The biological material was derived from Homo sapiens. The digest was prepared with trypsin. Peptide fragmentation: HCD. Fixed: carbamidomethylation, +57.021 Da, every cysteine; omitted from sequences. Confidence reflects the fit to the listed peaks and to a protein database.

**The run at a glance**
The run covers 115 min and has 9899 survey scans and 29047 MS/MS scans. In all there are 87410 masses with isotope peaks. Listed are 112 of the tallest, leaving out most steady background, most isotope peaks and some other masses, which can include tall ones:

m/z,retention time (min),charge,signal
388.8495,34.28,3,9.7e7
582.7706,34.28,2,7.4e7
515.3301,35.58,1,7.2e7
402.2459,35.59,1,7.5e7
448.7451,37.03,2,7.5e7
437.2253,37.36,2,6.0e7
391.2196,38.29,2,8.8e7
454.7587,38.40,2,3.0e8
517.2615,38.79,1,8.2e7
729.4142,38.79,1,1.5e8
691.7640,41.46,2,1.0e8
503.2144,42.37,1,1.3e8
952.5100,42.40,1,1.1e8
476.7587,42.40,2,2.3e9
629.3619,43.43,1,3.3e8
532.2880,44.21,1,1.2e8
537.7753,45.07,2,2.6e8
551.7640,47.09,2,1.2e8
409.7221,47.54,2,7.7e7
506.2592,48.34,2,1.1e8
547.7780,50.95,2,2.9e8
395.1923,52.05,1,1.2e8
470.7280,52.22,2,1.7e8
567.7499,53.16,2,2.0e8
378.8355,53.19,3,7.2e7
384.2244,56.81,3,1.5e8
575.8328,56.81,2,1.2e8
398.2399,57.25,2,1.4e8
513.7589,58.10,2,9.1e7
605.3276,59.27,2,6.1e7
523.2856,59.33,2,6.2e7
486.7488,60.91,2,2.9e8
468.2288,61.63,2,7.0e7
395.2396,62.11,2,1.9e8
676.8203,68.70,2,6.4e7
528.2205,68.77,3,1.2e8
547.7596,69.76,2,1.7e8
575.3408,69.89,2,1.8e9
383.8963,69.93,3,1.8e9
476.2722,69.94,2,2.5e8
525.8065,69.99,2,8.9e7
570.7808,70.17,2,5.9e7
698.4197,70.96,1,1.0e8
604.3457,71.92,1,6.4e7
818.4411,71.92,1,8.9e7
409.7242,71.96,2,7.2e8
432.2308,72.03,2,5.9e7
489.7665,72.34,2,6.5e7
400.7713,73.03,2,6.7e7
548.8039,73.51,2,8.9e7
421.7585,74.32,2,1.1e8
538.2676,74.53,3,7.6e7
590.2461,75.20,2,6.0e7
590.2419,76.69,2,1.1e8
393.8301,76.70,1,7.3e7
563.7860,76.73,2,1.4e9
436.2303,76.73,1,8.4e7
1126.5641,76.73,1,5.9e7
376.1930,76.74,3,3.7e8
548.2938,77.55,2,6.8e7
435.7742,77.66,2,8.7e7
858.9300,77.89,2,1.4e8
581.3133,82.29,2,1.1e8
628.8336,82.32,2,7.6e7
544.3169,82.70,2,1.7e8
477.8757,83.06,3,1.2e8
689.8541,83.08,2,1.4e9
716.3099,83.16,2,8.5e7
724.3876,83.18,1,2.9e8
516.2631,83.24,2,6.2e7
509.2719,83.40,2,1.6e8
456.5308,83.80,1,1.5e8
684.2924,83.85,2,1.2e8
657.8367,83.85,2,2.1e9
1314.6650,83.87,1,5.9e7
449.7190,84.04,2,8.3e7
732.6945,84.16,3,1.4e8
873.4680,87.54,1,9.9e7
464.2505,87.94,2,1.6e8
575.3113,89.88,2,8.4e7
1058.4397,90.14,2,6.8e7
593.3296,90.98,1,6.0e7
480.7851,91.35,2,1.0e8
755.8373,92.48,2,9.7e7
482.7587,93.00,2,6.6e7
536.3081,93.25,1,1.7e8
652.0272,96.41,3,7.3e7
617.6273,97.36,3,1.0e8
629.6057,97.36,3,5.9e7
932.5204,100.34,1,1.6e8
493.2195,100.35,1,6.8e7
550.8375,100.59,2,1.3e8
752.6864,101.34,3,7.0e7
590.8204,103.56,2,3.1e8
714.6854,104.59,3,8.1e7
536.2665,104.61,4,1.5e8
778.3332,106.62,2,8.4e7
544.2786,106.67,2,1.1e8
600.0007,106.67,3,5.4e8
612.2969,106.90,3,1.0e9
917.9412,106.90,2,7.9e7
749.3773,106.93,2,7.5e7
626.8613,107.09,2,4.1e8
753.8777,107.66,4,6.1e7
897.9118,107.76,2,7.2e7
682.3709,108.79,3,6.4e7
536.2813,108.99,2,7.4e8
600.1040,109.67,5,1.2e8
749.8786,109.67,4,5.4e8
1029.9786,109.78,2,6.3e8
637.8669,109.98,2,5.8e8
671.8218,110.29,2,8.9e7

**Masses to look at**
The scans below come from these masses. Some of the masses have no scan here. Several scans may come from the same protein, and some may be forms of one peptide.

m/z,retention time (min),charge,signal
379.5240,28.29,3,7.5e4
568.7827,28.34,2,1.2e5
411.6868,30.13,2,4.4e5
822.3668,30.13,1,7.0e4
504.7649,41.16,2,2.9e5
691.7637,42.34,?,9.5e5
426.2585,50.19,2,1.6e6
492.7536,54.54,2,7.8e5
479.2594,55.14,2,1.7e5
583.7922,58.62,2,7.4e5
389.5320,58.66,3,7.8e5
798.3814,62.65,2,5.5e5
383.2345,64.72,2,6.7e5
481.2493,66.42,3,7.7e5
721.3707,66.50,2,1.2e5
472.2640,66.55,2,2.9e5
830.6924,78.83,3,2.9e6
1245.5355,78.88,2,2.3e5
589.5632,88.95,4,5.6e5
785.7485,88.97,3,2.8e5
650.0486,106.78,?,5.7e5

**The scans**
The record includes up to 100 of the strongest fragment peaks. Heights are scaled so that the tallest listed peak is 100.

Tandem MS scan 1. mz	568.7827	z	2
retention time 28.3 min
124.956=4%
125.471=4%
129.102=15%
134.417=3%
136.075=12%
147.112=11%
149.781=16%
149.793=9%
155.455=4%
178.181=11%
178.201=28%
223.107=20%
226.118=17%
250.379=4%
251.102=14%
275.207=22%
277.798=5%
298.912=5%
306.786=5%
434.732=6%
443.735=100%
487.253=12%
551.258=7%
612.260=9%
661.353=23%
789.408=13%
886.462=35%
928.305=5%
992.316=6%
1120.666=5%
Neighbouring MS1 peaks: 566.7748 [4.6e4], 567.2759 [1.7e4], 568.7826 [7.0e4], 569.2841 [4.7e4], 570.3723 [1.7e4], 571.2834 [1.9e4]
Possible identities:
1) YSPQSSPDKK	secure, 99%
Source protein: Apolipoprotein B-100 (APOB, P04114)
Peak identities: 147.112 (y(1)+) | 275.207 (y(2)+) | 661.353 (y(6)+) | 789.408 (y(7)+) | 886.462 (y(8)+) | 443.735 (y(8)++) | 487.253 (y(9)++) | 251.102 (b(2)+) | 129.102 (y(1)-H2O+) | 434.732 (y(8)-H2O++) | 223.107 (a(2)+) | 226.118 (internal PQ) | 612.260 (internal PQSSPD) | 136.075 (Imm-Y)

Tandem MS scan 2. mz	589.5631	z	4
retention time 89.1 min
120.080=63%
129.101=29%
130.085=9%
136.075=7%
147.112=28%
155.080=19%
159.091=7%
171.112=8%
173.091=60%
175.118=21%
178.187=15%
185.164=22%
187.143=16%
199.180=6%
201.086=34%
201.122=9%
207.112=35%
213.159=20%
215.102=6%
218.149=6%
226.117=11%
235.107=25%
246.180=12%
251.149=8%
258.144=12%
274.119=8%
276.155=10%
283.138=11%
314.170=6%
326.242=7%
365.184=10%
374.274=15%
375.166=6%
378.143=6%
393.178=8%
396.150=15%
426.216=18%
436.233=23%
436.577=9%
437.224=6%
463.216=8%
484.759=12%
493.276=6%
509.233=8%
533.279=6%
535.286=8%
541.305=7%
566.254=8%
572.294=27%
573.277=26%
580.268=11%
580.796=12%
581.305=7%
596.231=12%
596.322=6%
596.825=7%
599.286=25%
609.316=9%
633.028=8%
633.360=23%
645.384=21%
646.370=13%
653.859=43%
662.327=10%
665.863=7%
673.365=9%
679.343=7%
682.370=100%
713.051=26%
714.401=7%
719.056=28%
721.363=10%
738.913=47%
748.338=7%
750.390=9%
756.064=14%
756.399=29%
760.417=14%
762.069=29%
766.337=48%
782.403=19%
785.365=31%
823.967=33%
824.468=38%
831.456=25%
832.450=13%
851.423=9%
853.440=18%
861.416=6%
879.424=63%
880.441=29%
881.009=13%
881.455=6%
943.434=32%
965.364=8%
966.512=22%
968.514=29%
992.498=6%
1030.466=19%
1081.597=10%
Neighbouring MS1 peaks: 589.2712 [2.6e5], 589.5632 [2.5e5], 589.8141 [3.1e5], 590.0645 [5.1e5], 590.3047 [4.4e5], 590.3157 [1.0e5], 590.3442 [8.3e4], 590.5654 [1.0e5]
Possible identities:
1) AEEEHLGILGPQLHADVGDKVK	secure, 99%
Source protein: Ceruloplasmin (CP, P00450)
Peak identities: 147.112 (y(1)+) | 246.180 (y(2)+) | 374.274 (y(3)+) | 645.384 (y(6)+) | 760.417 (y(7)+) | 831.456 (y(8)+) | 968.514 (y(9)+) | 484.759 (y(9)++) | 1081.597 (y(10)+) | 541.305 (y(10)++) | 653.859 (y(12)++) | 682.370 (y(13)++) | 738.913 (y(14)++) | 823.967 (y(16)++) | 633.028 (y(18)+++) | 719.056 (y(20)+++) | 762.069 (y(21)+++) | 201.086 (b(2)+) | 596.231 (b(5)+) | 766.337 (b(7)+) | 879.424 (b(8)+) | 992.498 (b(9)+) | 129.101 (y(1)-H2O+) | 130.085 (y(1)-NH3+) | 596.322 (y(11)-H2O++) | 596.825 (y(11)-NH3++) | 673.365 (y(13)-H2O++) | 748.338 (b(7)-H2O+) | 861.416 (b(8)-H2O+) | 173.091 (a(2)+) | 851.423 (a(8)+) | 155.080 (internal GP) | 171.112 (internal LG) | 215.102 (internal DV) | 226.117 (internal PQ) | 251.149 (internal HL) | 283.138 (internal GPQ) | 378.143 (internal EEH-H2O) | 396.150 (internal EEH) | 509.233 (internal EEHL) | 662.327 (internal PQLHAD) | 824.468 (y(16)++ 13C)

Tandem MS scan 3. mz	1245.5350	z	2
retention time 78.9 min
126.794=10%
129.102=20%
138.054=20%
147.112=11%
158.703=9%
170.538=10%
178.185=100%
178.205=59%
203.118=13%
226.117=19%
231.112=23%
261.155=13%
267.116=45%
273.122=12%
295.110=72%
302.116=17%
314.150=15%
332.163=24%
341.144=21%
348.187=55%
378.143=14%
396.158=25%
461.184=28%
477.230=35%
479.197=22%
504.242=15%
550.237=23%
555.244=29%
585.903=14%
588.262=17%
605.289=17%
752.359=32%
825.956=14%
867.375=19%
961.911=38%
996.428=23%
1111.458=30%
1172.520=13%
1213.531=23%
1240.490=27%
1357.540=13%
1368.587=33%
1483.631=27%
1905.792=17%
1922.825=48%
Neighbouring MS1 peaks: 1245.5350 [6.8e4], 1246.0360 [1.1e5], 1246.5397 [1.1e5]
Possible identities:
1) M(+15.99)FTTAPDQVDKEDEDFQESNK	secure, 99%
Source protein: Ceruloplasmin (CP, P00450)
Peak identities: 147.112 (y(1)+) | 261.155 (y(2)+) | 348.187 (y(3)+) | 477.230 (y(4)+) | 605.289 (y(5)+) | 752.359 (y(6)+) | 867.375 (y(7)+) | 996.428 (y(8)+) | 1111.458 (y(9)+) | 1240.490 (y(10)+) | 1368.587 (y(11)+) | 1483.631 (y(12)+) | 1922.825 (y(16)+) | 961.911 (y(16)++) | 295.110 (b(2)+) | 396.158 (b(3)+) | 129.102 (y(1)-H2O+) | 588.262 (y(5)-NH3+) | 1905.792 (y(16)-NH3+) | 231.112 (b(2)-CH4SO+) | 378.143 (b(3)-H2O+) | 479.197 (b(4)-H2O+) | 504.242 (b(5)-CH4SO+) | 550.237 (b(5)-H2O+) | 267.116 (a(2)+) | 1213.531 (precursor-CH4SO++) | 341.144 (internal PDQ)

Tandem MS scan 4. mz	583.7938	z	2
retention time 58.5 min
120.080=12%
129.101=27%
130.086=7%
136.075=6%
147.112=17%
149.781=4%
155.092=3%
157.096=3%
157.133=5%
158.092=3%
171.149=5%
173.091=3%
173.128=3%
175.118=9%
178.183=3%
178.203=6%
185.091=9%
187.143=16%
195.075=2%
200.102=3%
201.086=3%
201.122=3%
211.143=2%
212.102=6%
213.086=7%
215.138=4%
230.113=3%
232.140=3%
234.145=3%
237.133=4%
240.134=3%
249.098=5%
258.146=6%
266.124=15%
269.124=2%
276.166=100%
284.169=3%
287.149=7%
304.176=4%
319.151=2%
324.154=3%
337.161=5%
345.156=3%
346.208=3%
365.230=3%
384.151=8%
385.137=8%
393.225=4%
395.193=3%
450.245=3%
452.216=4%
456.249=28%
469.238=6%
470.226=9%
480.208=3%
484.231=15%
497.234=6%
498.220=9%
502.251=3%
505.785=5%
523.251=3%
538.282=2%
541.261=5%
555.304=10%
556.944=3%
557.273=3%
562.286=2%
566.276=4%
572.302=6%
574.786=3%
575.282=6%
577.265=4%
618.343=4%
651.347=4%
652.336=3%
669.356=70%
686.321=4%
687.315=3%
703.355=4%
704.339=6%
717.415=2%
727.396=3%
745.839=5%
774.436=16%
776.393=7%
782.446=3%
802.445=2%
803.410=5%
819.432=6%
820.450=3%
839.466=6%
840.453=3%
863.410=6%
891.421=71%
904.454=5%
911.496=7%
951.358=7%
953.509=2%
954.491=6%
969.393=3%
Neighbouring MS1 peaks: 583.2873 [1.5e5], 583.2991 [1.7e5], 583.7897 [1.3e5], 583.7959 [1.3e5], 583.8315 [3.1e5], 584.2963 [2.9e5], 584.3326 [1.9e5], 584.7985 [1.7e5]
Possible identities:
1) DPNGLPPEAQK at M+1	probable, 90%
2) FRETLEDTR	outside chance, 5%
More than one peptide fits the precursor and some of the fragments.
Source protein: Retinol-binding protein 4 (RBP4, P02753)
Peak identities (first sequence): 147.112 (y(1)+) | 346.208 (y(3)+) | 572.302 (y(5)+) | 669.356 (y(6)+) | 782.446 (y(7)+) | 839.466 (y(8)+) | 953.509 (y(9)+) | 213.086 (b(2)+) | 384.151 (b(4)+) | 497.234 (b(5)+) | 891.421 (b(9)+) | 129.101 (y(1)-H2O+) | 130.086 (y(1)-NH3+) | 258.146 (y(2)-NH3+) | 651.347 (y(6)-H2O+) | 652.336 (y(6)-NH3+) | 195.075 (b(2)-H2O+) | 480.208 (b(5)-NH3+) | 577.265 (b(6)-NH3+) | 185.091 (a(2)+) | 469.238 (a(5)+) | 574.786 (precursor-NH3++) | 269.124 (internal PNG) | 324.154 (internal PPE) | 395.193 (internal PPEA) | 523.251 (internal PPEAQ) | 575.282 (precursor-NH3++ 13C)

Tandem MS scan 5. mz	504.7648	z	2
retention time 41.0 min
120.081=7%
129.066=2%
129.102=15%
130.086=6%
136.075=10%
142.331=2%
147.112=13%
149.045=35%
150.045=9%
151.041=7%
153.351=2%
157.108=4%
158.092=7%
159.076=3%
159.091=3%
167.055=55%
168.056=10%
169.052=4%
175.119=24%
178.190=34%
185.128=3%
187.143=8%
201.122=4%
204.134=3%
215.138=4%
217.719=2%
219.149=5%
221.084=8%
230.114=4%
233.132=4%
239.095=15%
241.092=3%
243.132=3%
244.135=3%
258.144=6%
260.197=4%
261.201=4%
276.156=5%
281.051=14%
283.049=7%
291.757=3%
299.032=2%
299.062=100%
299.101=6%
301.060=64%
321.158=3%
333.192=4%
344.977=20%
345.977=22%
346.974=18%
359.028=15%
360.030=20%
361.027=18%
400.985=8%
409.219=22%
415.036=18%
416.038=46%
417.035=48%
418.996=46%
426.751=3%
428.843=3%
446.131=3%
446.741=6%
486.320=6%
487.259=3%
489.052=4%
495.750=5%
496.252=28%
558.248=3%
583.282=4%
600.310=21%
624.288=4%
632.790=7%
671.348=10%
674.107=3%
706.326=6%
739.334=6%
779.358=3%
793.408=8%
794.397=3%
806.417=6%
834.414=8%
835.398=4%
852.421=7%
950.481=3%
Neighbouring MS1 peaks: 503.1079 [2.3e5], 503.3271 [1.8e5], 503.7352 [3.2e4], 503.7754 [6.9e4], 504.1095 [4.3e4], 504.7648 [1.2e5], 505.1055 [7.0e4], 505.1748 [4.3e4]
Possible identities:
1) RLSQDAYR	probable, 95%
Source protein: Putative neutrophil cytosol factor 1B (NCF1B, A6NI72) (or a close relative)
Peak identities: 175.119 (y(1)+) | 409.219 (y(3)+) | 739.334 (y(6)+) | 852.421 (y(7)+) | 600.310 (b(5)+) | 671.348 (b(6)+) | 834.414 (b(7)+) | 157.108 (y(1)-H2O+) | 158.092 (y(1)-NH3+) | 321.158 (y(2)-NH3+) | 835.398 (y(7)-NH3+) | 583.282 (b(5)-NH3+) | 806.417 (a(7)+) | 496.252 (precursor-NH3++) | 136.075 (Imm-Y)

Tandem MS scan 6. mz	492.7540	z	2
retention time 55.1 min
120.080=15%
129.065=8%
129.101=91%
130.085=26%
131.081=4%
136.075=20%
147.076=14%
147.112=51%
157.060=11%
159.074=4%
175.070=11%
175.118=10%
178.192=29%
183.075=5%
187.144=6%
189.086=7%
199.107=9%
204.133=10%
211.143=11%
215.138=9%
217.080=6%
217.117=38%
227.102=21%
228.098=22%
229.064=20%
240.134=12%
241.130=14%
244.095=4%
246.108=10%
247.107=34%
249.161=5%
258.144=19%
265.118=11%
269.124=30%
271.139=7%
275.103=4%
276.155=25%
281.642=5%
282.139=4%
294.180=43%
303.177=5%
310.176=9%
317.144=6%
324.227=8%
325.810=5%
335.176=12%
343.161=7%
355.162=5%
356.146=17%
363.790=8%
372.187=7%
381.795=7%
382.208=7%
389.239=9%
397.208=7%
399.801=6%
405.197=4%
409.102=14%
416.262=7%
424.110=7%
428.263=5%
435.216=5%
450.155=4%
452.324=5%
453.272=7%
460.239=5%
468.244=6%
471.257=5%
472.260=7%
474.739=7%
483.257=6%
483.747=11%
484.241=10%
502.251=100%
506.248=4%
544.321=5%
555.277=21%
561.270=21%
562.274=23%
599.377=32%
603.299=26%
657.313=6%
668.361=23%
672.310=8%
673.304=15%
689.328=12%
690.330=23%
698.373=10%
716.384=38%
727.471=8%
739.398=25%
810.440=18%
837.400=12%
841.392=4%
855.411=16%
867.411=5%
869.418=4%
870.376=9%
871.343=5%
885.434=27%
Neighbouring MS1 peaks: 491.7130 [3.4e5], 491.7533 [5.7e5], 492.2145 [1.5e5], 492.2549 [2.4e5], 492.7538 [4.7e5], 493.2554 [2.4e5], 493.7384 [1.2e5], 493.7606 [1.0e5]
Possible identities:
1) SSAALSASYK	secure, 99%
Source protein: Apolipoprotein B-100 (APOB, P04114)
Peak identities: 147.112 (y(1)+) | 310.176 (y(2)+) | 397.208 (y(3)+) | 468.244 (y(4)+) | 555.277 (y(5)+) | 668.361 (y(6)+) | 739.398 (y(7)+) | 810.440 (y(8)+) | 175.070 (b(2)+) | 246.108 (b(3)+) | 317.144 (b(4)+) | 129.101 (y(1)-H2O+) | 130.085 (y(1)-NH3+) | 157.060 (b(2)-H2O+) | 228.098 (b(3)-H2O+) | 657.313 (b(8)-H2O+) | 147.076 (a(2)+) | 483.747 (precursor-H2O++) | 484.241 (precursor-NH3++) | 136.075 (Imm-Y)

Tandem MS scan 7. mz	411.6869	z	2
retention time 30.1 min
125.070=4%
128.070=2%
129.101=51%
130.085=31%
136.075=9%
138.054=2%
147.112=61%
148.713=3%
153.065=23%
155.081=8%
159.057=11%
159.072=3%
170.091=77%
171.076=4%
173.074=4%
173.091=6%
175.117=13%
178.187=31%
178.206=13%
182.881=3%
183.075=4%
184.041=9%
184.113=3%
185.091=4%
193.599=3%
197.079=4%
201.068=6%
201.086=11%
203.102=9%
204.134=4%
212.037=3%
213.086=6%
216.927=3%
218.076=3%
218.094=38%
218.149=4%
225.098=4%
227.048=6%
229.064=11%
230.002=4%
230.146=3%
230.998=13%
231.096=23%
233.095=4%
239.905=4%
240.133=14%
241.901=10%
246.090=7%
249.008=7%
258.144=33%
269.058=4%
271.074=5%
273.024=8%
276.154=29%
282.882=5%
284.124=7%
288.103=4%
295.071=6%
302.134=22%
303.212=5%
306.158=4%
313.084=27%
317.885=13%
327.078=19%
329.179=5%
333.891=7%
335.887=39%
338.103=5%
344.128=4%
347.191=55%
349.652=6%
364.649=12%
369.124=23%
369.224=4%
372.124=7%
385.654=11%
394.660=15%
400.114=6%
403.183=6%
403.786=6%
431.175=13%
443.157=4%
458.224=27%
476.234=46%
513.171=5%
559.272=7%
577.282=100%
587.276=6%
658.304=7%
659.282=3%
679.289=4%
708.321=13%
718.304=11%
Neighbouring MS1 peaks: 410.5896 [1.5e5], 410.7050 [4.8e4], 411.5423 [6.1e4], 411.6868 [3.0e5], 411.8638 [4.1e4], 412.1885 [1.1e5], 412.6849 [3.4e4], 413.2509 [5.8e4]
Possible identities:
1) NMTEAEK	secure, 99%
Source protein: Neutrophil cytosol factor 2 (NCF2, P19878)
Peak identities: 147.112 (y(1)+) | 276.154 (y(2)+) | 347.191 (y(3)+) | 476.234 (y(4)+) | 577.282 (y(5)+) | 708.321 (y(6)+) | 246.090 (b(2)+) | 129.101 (y(1)-H2O+) | 130.085 (y(1)-NH3+) | 258.144 (y(2)-H2O+) | 329.179 (y(3)-H2O+) | 458.224 (y(4)-H2O+) | 559.272 (y(5)-H2O+) | 229.064 (b(2)-NH3+) | 218.094 (a(2)+) | 284.124 (internal TEA-H2O) | 302.134 (internal TEA) | 431.175 (internal TEAE)

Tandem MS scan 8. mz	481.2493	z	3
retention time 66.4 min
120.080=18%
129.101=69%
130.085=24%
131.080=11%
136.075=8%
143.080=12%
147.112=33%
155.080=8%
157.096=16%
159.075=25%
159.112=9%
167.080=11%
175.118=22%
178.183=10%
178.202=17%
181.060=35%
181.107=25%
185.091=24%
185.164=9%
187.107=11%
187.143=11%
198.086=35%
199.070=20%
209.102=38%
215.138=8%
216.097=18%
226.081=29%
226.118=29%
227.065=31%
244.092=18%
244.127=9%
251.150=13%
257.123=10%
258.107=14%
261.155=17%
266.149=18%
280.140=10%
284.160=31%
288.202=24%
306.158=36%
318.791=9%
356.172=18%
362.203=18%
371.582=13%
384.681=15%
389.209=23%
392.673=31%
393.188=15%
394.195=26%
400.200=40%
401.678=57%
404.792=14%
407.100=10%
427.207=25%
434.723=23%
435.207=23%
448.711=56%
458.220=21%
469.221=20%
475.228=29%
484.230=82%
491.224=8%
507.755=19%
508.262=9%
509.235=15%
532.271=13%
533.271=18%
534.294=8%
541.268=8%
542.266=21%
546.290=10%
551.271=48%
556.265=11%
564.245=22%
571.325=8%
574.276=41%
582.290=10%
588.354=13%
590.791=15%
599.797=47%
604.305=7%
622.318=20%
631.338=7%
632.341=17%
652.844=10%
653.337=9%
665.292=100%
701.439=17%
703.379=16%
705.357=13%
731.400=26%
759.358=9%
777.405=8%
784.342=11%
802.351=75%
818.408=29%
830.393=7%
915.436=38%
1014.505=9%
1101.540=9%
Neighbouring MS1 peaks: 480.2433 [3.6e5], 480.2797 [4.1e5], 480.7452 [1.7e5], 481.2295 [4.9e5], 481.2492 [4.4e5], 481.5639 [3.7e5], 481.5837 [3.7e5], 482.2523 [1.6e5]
Possible identities:
1) HAAFFHGQALTNK	secure, 99%
Source protein: Ceruloplasmin (CP, P00450)
Peak identities: 147.112 (y(1)+) | 261.155 (y(2)+) | 131.080 (y(2)++) | 362.203 (y(3)+) | 731.400 (y(7)+) | 652.844 (y(12)++) | 209.102 (b(2)+) | 280.140 (b(3)+) | 427.207 (b(4)+) | 574.276 (b(5)+) | 356.172 (b(6)++) | 384.681 (b(7)++) | 448.711 (b(8)++) | 484.230 (b(9)++) | 129.101 (y(1)-H2O+) | 130.085 (y(1)-NH3+) | 244.127 (y(2)-NH3+) | 556.265 (b(5)-H2O+) | 475.228 (b(9)-H2O++) | 582.290 (b(11)-H2O++) | 181.107 (a(2)+) | 257.123 (internal GQA) | 120.080 (Imm-F)

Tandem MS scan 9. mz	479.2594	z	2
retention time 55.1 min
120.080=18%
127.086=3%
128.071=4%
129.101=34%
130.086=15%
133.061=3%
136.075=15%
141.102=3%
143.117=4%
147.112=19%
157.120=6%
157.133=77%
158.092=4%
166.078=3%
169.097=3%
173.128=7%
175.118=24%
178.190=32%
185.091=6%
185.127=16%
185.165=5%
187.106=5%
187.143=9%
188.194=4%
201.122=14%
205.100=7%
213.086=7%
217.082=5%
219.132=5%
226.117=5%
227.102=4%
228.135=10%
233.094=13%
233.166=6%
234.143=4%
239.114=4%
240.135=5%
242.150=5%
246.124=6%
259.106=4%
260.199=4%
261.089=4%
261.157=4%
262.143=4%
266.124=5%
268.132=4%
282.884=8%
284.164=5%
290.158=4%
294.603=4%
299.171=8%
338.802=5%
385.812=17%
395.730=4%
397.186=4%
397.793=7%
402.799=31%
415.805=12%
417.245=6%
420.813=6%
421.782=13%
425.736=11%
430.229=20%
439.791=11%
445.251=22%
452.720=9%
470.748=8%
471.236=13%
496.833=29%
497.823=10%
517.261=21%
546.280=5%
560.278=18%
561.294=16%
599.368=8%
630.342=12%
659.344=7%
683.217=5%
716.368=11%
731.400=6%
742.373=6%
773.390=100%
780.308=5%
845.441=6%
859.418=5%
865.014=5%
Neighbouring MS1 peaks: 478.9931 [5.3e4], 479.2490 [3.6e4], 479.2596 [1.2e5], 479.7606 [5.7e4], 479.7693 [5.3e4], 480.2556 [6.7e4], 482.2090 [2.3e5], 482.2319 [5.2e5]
Possible identities:
1) AIGGVDGNVR	secure, 99%
Source protein: WD repeat-containing protein 1 (WDR1, O75083)
Peak identities: 175.118 (y(1)+) | 445.251 (y(4)+) | 560.278 (y(5)+) | 659.344 (y(6)+) | 716.368 (y(7)+) | 773.390 (y(8)+) | 185.127 (b(2)+) | 242.150 (b(3)+) | 299.171 (b(4)+) | 158.092 (y(1)-NH3+) | 157.133 (a(2)+) | 470.748 (precursor-NH3++) | 228.135 (internal IGG)

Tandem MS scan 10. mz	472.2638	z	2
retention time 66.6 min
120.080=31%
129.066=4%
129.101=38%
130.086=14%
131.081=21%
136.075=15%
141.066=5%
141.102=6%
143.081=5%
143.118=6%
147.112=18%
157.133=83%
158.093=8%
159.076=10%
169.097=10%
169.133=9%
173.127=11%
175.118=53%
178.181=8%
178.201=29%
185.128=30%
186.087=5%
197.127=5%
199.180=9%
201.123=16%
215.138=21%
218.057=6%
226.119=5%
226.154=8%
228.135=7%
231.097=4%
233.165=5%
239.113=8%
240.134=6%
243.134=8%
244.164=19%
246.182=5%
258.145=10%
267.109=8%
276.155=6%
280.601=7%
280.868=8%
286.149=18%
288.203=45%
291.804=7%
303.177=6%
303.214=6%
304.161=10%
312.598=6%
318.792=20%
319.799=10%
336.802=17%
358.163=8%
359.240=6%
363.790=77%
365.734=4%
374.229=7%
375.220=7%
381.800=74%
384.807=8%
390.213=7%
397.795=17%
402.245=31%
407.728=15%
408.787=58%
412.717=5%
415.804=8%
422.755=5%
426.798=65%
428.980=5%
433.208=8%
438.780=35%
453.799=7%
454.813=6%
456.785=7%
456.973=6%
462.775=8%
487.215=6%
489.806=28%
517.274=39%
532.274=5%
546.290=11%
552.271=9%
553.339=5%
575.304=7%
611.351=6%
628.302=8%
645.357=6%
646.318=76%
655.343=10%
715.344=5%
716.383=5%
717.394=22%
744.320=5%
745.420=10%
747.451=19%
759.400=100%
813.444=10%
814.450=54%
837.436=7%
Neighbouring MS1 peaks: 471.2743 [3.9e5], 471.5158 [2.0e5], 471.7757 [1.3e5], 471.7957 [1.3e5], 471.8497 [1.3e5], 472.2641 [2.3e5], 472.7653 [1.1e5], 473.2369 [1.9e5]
Possible identities:
1) AIIEDVQR	probable, 95%
Source protein: Arf-GAP with SH3 domain, ANK repeat and PH domain-containing protein 1 (ASAP1, Q9ULH1)
Peak identities: 175.118 (y(1)+) | 303.177 (y(2)+) | 402.245 (y(3)+) | 517.274 (y(4)+) | 646.318 (y(5)+) | 759.400 (y(6)+) | 185.128 (b(2)+) | 158.093 (y(1)-NH3+) | 286.149 (y(2)-NH3+) | 628.302 (y(5)-H2O+) | 157.133 (a(2)+) | 358.163 (internal IED)

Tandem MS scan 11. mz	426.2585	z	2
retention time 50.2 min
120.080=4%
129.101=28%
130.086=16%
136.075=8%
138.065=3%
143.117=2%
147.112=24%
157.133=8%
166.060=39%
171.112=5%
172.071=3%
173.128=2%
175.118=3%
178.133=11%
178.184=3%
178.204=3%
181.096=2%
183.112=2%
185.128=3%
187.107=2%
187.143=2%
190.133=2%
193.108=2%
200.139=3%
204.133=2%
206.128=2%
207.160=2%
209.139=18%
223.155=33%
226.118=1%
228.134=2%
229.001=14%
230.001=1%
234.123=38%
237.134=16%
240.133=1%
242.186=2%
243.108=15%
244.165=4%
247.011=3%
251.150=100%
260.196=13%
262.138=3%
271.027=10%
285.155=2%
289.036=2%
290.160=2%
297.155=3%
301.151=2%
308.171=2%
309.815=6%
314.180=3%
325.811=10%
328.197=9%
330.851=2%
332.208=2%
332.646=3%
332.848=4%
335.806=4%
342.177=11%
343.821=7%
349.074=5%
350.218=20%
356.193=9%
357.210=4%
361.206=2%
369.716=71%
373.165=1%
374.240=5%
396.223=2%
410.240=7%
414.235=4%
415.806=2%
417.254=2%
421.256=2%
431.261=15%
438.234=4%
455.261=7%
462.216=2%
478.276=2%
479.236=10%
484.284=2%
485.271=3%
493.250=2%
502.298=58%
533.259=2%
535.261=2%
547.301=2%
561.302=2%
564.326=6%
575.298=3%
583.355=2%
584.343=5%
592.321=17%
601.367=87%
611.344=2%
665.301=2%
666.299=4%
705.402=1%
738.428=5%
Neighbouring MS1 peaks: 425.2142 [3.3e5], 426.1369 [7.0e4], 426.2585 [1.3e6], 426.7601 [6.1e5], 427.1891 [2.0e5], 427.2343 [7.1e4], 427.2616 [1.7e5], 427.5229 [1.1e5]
Possible identities:
1) LHVAGNLK	secure, 99%
Source protein: Apolipoprotein B-100 (APOB, P04114)
Peak identities: 147.112 (y(1)+) | 260.196 (y(2)+) | 374.240 (y(3)+) | 431.261 (y(4)+) | 502.298 (y(5)+) | 601.367 (y(6)+) | 738.428 (y(7)+) | 369.716 (y(7)++) | 251.150 (b(2)+) | 350.218 (b(3)+) | 421.256 (b(4)+) | 478.276 (b(5)+) | 592.321 (b(6)+) | 705.402 (b(7)+) | 129.101 (y(1)-H2O+) | 130.086 (y(1)-NH3+) | 242.186 (y(2)-H2O+) | 357.210 (y(3)-NH3+) | 414.235 (y(4)-NH3+) | 485.271 (y(5)-NH3+) | 584.343 (y(6)-NH3+) | 361.206 (y(7)-NH3++) | 332.208 (b(3)-H2O+) | 575.298 (b(6)-NH3+) | 223.155 (a(2)+) | 564.326 (a(6)+) | 417.254 (precursor-H2O++) | 143.117 (internal VA-CO) | 171.112 (internal VA) | 172.071 (internal GN) | 200.139 (internal NL-CO) | 209.139 (internal HV-CO) | 228.134 (internal NL) | 237.134 (internal HV) | 243.108 (internal AGN) | 285.155 (internal GNL) | 308.171 (internal HVA) | 342.177 (internal VAGN) | 356.193 (internal AGNL)

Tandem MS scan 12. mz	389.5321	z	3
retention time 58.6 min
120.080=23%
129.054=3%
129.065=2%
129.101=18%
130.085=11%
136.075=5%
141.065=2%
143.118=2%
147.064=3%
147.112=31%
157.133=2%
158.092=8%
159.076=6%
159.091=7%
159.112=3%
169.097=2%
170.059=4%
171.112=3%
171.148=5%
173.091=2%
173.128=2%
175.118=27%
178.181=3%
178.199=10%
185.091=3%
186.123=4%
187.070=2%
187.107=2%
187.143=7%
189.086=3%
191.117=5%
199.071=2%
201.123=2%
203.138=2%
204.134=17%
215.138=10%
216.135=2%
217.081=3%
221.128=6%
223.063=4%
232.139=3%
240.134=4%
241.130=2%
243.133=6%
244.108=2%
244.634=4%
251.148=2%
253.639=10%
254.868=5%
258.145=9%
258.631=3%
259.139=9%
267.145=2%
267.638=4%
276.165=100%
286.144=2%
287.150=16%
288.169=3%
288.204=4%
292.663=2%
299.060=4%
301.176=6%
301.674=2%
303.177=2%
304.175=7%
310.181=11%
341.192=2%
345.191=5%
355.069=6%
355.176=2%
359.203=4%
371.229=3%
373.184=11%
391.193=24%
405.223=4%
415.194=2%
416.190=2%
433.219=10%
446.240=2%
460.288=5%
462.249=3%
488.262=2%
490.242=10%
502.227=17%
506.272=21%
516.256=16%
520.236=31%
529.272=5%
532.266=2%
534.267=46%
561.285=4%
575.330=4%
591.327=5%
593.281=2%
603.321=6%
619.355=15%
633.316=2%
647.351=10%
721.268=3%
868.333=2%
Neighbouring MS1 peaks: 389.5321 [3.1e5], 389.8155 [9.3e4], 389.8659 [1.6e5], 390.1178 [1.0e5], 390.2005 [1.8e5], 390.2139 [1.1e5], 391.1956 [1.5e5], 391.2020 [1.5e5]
Possible identities:
1) FRETLEDTR	secure, 99%
Source protein: Apolipoprotein B-100 (APOB, P04114)
Peak identities: 175.118 (y(1)+) | 276.165 (y(2)+) | 391.193 (y(3)+) | 520.236 (y(4)+) | 633.316 (y(5)+) | 304.175 (b(2)+) | 433.219 (b(3)+) | 534.267 (b(4)+) | 267.638 (b(4)++) | 647.351 (b(5)+) | 158.092 (y(1)-NH3+) | 259.139 (y(2)-NH3+) | 373.184 (y(3)-H2O+) | 502.227 (y(4)-H2O+) | 287.150 (b(2)-NH3+) | 416.190 (b(3)-NH3+) | 516.256 (b(4)-H2O+) | 258.631 (b(4)-H2O++) | 405.223 (a(3)+) | 506.272 (a(4)+) | 619.355 (a(5)+) | 187.143 (internal TL-CO) | 189.086 (internal DT-CO) | 199.071 (internal DT-H2O) | 215.138 (internal TL) | 217.081 (internal DT) | 243.133 (internal LE) | 120.080 (Imm-F)

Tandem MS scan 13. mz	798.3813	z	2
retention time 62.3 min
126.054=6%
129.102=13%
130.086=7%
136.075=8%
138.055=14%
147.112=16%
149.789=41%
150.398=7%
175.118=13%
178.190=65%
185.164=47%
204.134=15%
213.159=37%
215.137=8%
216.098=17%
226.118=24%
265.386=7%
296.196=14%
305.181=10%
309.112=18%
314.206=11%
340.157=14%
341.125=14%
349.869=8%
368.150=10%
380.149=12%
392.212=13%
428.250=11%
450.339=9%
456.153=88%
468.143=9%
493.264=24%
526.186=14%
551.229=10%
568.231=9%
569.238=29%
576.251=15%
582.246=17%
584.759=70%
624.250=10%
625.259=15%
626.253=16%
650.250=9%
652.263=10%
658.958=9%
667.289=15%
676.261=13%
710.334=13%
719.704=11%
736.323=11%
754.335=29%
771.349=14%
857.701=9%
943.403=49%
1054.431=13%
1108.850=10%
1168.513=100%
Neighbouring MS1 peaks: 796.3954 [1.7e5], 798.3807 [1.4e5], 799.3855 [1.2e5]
Possible identities:
1) VLTNPQGDYDTSTGK	secure, 99%
Source protein: Complement C1q subcomponent subunit C (C1QC, P02747)
Peak identities: 147.112 (y(1)+) | 204.134 (y(2)+) | 305.181 (y(3)+) | 392.212 (y(4)+) | 493.264 (y(5)+) | 771.349 (y(7)+) | 943.403 (y(9)+) | 1168.513 (y(11)+) | 584.759 (y(11)++) | 213.159 (b(2)+) | 314.206 (b(3)+) | 428.250 (b(4)+) | 129.102 (y(1)-H2O+) | 130.086 (y(1)-NH3+) | 754.335 (y(7)-NH3+) | 1054.431 (y(10)-NH3+) | 576.251 (y(11)-NH3++) | 296.196 (b(3)-H2O+) | 185.164 (a(2)+) | 215.137 (internal LT) | 216.098 (internal TN) | 226.118 (internal PQ) | 676.261 (internal PQGDYD) | 136.075 (Imm-Y)

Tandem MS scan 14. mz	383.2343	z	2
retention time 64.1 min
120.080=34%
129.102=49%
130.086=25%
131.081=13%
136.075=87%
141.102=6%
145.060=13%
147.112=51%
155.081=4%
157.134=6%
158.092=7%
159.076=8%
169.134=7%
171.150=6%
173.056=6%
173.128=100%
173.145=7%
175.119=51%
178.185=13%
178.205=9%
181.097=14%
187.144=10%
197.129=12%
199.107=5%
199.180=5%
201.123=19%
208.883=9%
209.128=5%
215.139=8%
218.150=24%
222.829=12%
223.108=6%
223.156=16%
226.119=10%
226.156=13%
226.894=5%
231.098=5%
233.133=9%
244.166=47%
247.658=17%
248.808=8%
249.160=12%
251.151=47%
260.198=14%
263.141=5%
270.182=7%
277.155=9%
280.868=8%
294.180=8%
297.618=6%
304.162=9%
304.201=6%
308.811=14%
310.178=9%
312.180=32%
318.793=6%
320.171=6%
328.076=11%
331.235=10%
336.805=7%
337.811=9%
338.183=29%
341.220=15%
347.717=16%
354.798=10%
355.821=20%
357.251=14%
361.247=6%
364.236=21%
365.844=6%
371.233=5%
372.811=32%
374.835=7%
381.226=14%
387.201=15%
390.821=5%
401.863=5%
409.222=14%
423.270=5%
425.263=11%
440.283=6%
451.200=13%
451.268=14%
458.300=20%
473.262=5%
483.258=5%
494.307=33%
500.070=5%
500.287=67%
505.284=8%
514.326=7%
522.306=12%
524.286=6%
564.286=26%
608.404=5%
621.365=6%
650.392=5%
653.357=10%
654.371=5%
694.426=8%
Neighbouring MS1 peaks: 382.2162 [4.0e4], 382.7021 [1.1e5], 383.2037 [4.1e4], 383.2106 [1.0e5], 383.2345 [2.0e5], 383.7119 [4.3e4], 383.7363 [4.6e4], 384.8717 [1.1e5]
Possible identities:
1) LHGTLPK	uncertain, 60%
Source protein: C-C motif chemokine 27 (CCL27, Q9Y4X3), if the peptide is right
Peak identities: 147.112 (y(1)+) | 244.166 (y(2)+) | 357.251 (y(3)+) | 458.300 (y(4)+) | 251.151 (b(2)+) | 409.222 (b(4)+) | 522.306 (b(5)+) | 310.178 (b(6)++) | 129.102 (y(1)-H2O+) | 130.086 (y(1)-NH3+) | 226.156 (y(2)-H2O+) | 440.283 (y(4)-H2O+) | 249.160 (y(5)-H2O++) | 223.156 (a(2)+) | 381.226 (a(4)+) | 494.307 (a(5)+)

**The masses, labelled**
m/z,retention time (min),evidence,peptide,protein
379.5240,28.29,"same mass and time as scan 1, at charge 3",YSPQSSPDKK,APOB
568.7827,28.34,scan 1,YSPQSSPDKK,APOB
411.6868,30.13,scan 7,NMTEAEK,NCF2
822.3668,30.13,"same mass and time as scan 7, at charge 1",NMTEAEK,NCF2
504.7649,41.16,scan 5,RLSQDAYR,NCF1B (or a close relative)
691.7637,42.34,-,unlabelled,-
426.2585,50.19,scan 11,LHVAGNLK,APOB
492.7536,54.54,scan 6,SSAALSASYK,APOB
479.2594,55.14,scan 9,AIGGVDGNVR,WDR1
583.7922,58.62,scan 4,DPNGLPPEAQK at M+1,RBP4
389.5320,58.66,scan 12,FRETLEDTR,APOB
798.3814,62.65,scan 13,VLTNPQGDYDTSTGK,C1QC
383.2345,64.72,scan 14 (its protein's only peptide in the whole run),LHGTLPK (uncertain),"CCL27, if the peptide is right (rests on one peptide)"
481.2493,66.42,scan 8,HAAFFHGQALTNK,CP
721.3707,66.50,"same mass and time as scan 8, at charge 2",HAAFFHGQALTNK,CP
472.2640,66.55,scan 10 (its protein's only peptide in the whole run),AIIEDVQR,ASAP1 (rests on one peptide)
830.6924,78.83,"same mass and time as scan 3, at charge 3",M(+15.99)FTTAPDQVDKEDEDFQESNK,CP
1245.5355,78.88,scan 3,M(+15.99)FTTAPDQVDKEDEDFQESNK,CP
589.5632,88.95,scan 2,AEEEHLGILGPQLHADVGDKVK,CP
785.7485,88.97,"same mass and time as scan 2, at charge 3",AEEEHLGILGPQLHADVGDKVK,CP
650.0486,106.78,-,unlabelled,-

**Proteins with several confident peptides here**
- Scans 1, 6, 11 and 12: 4 peptides of Apolipoprotein B-100 (APOB, P04114). These scans cover residues 1821-1828, 1843-1852, 2512-2520 and 4026-4035 of its 4563 residues.
- Scans 2, 3 and 8: 3 peptides of Ceruloplasmin (CP, P00450). These scans cover residues 295-307, 599-619 and 800-821 of its 1065 residues.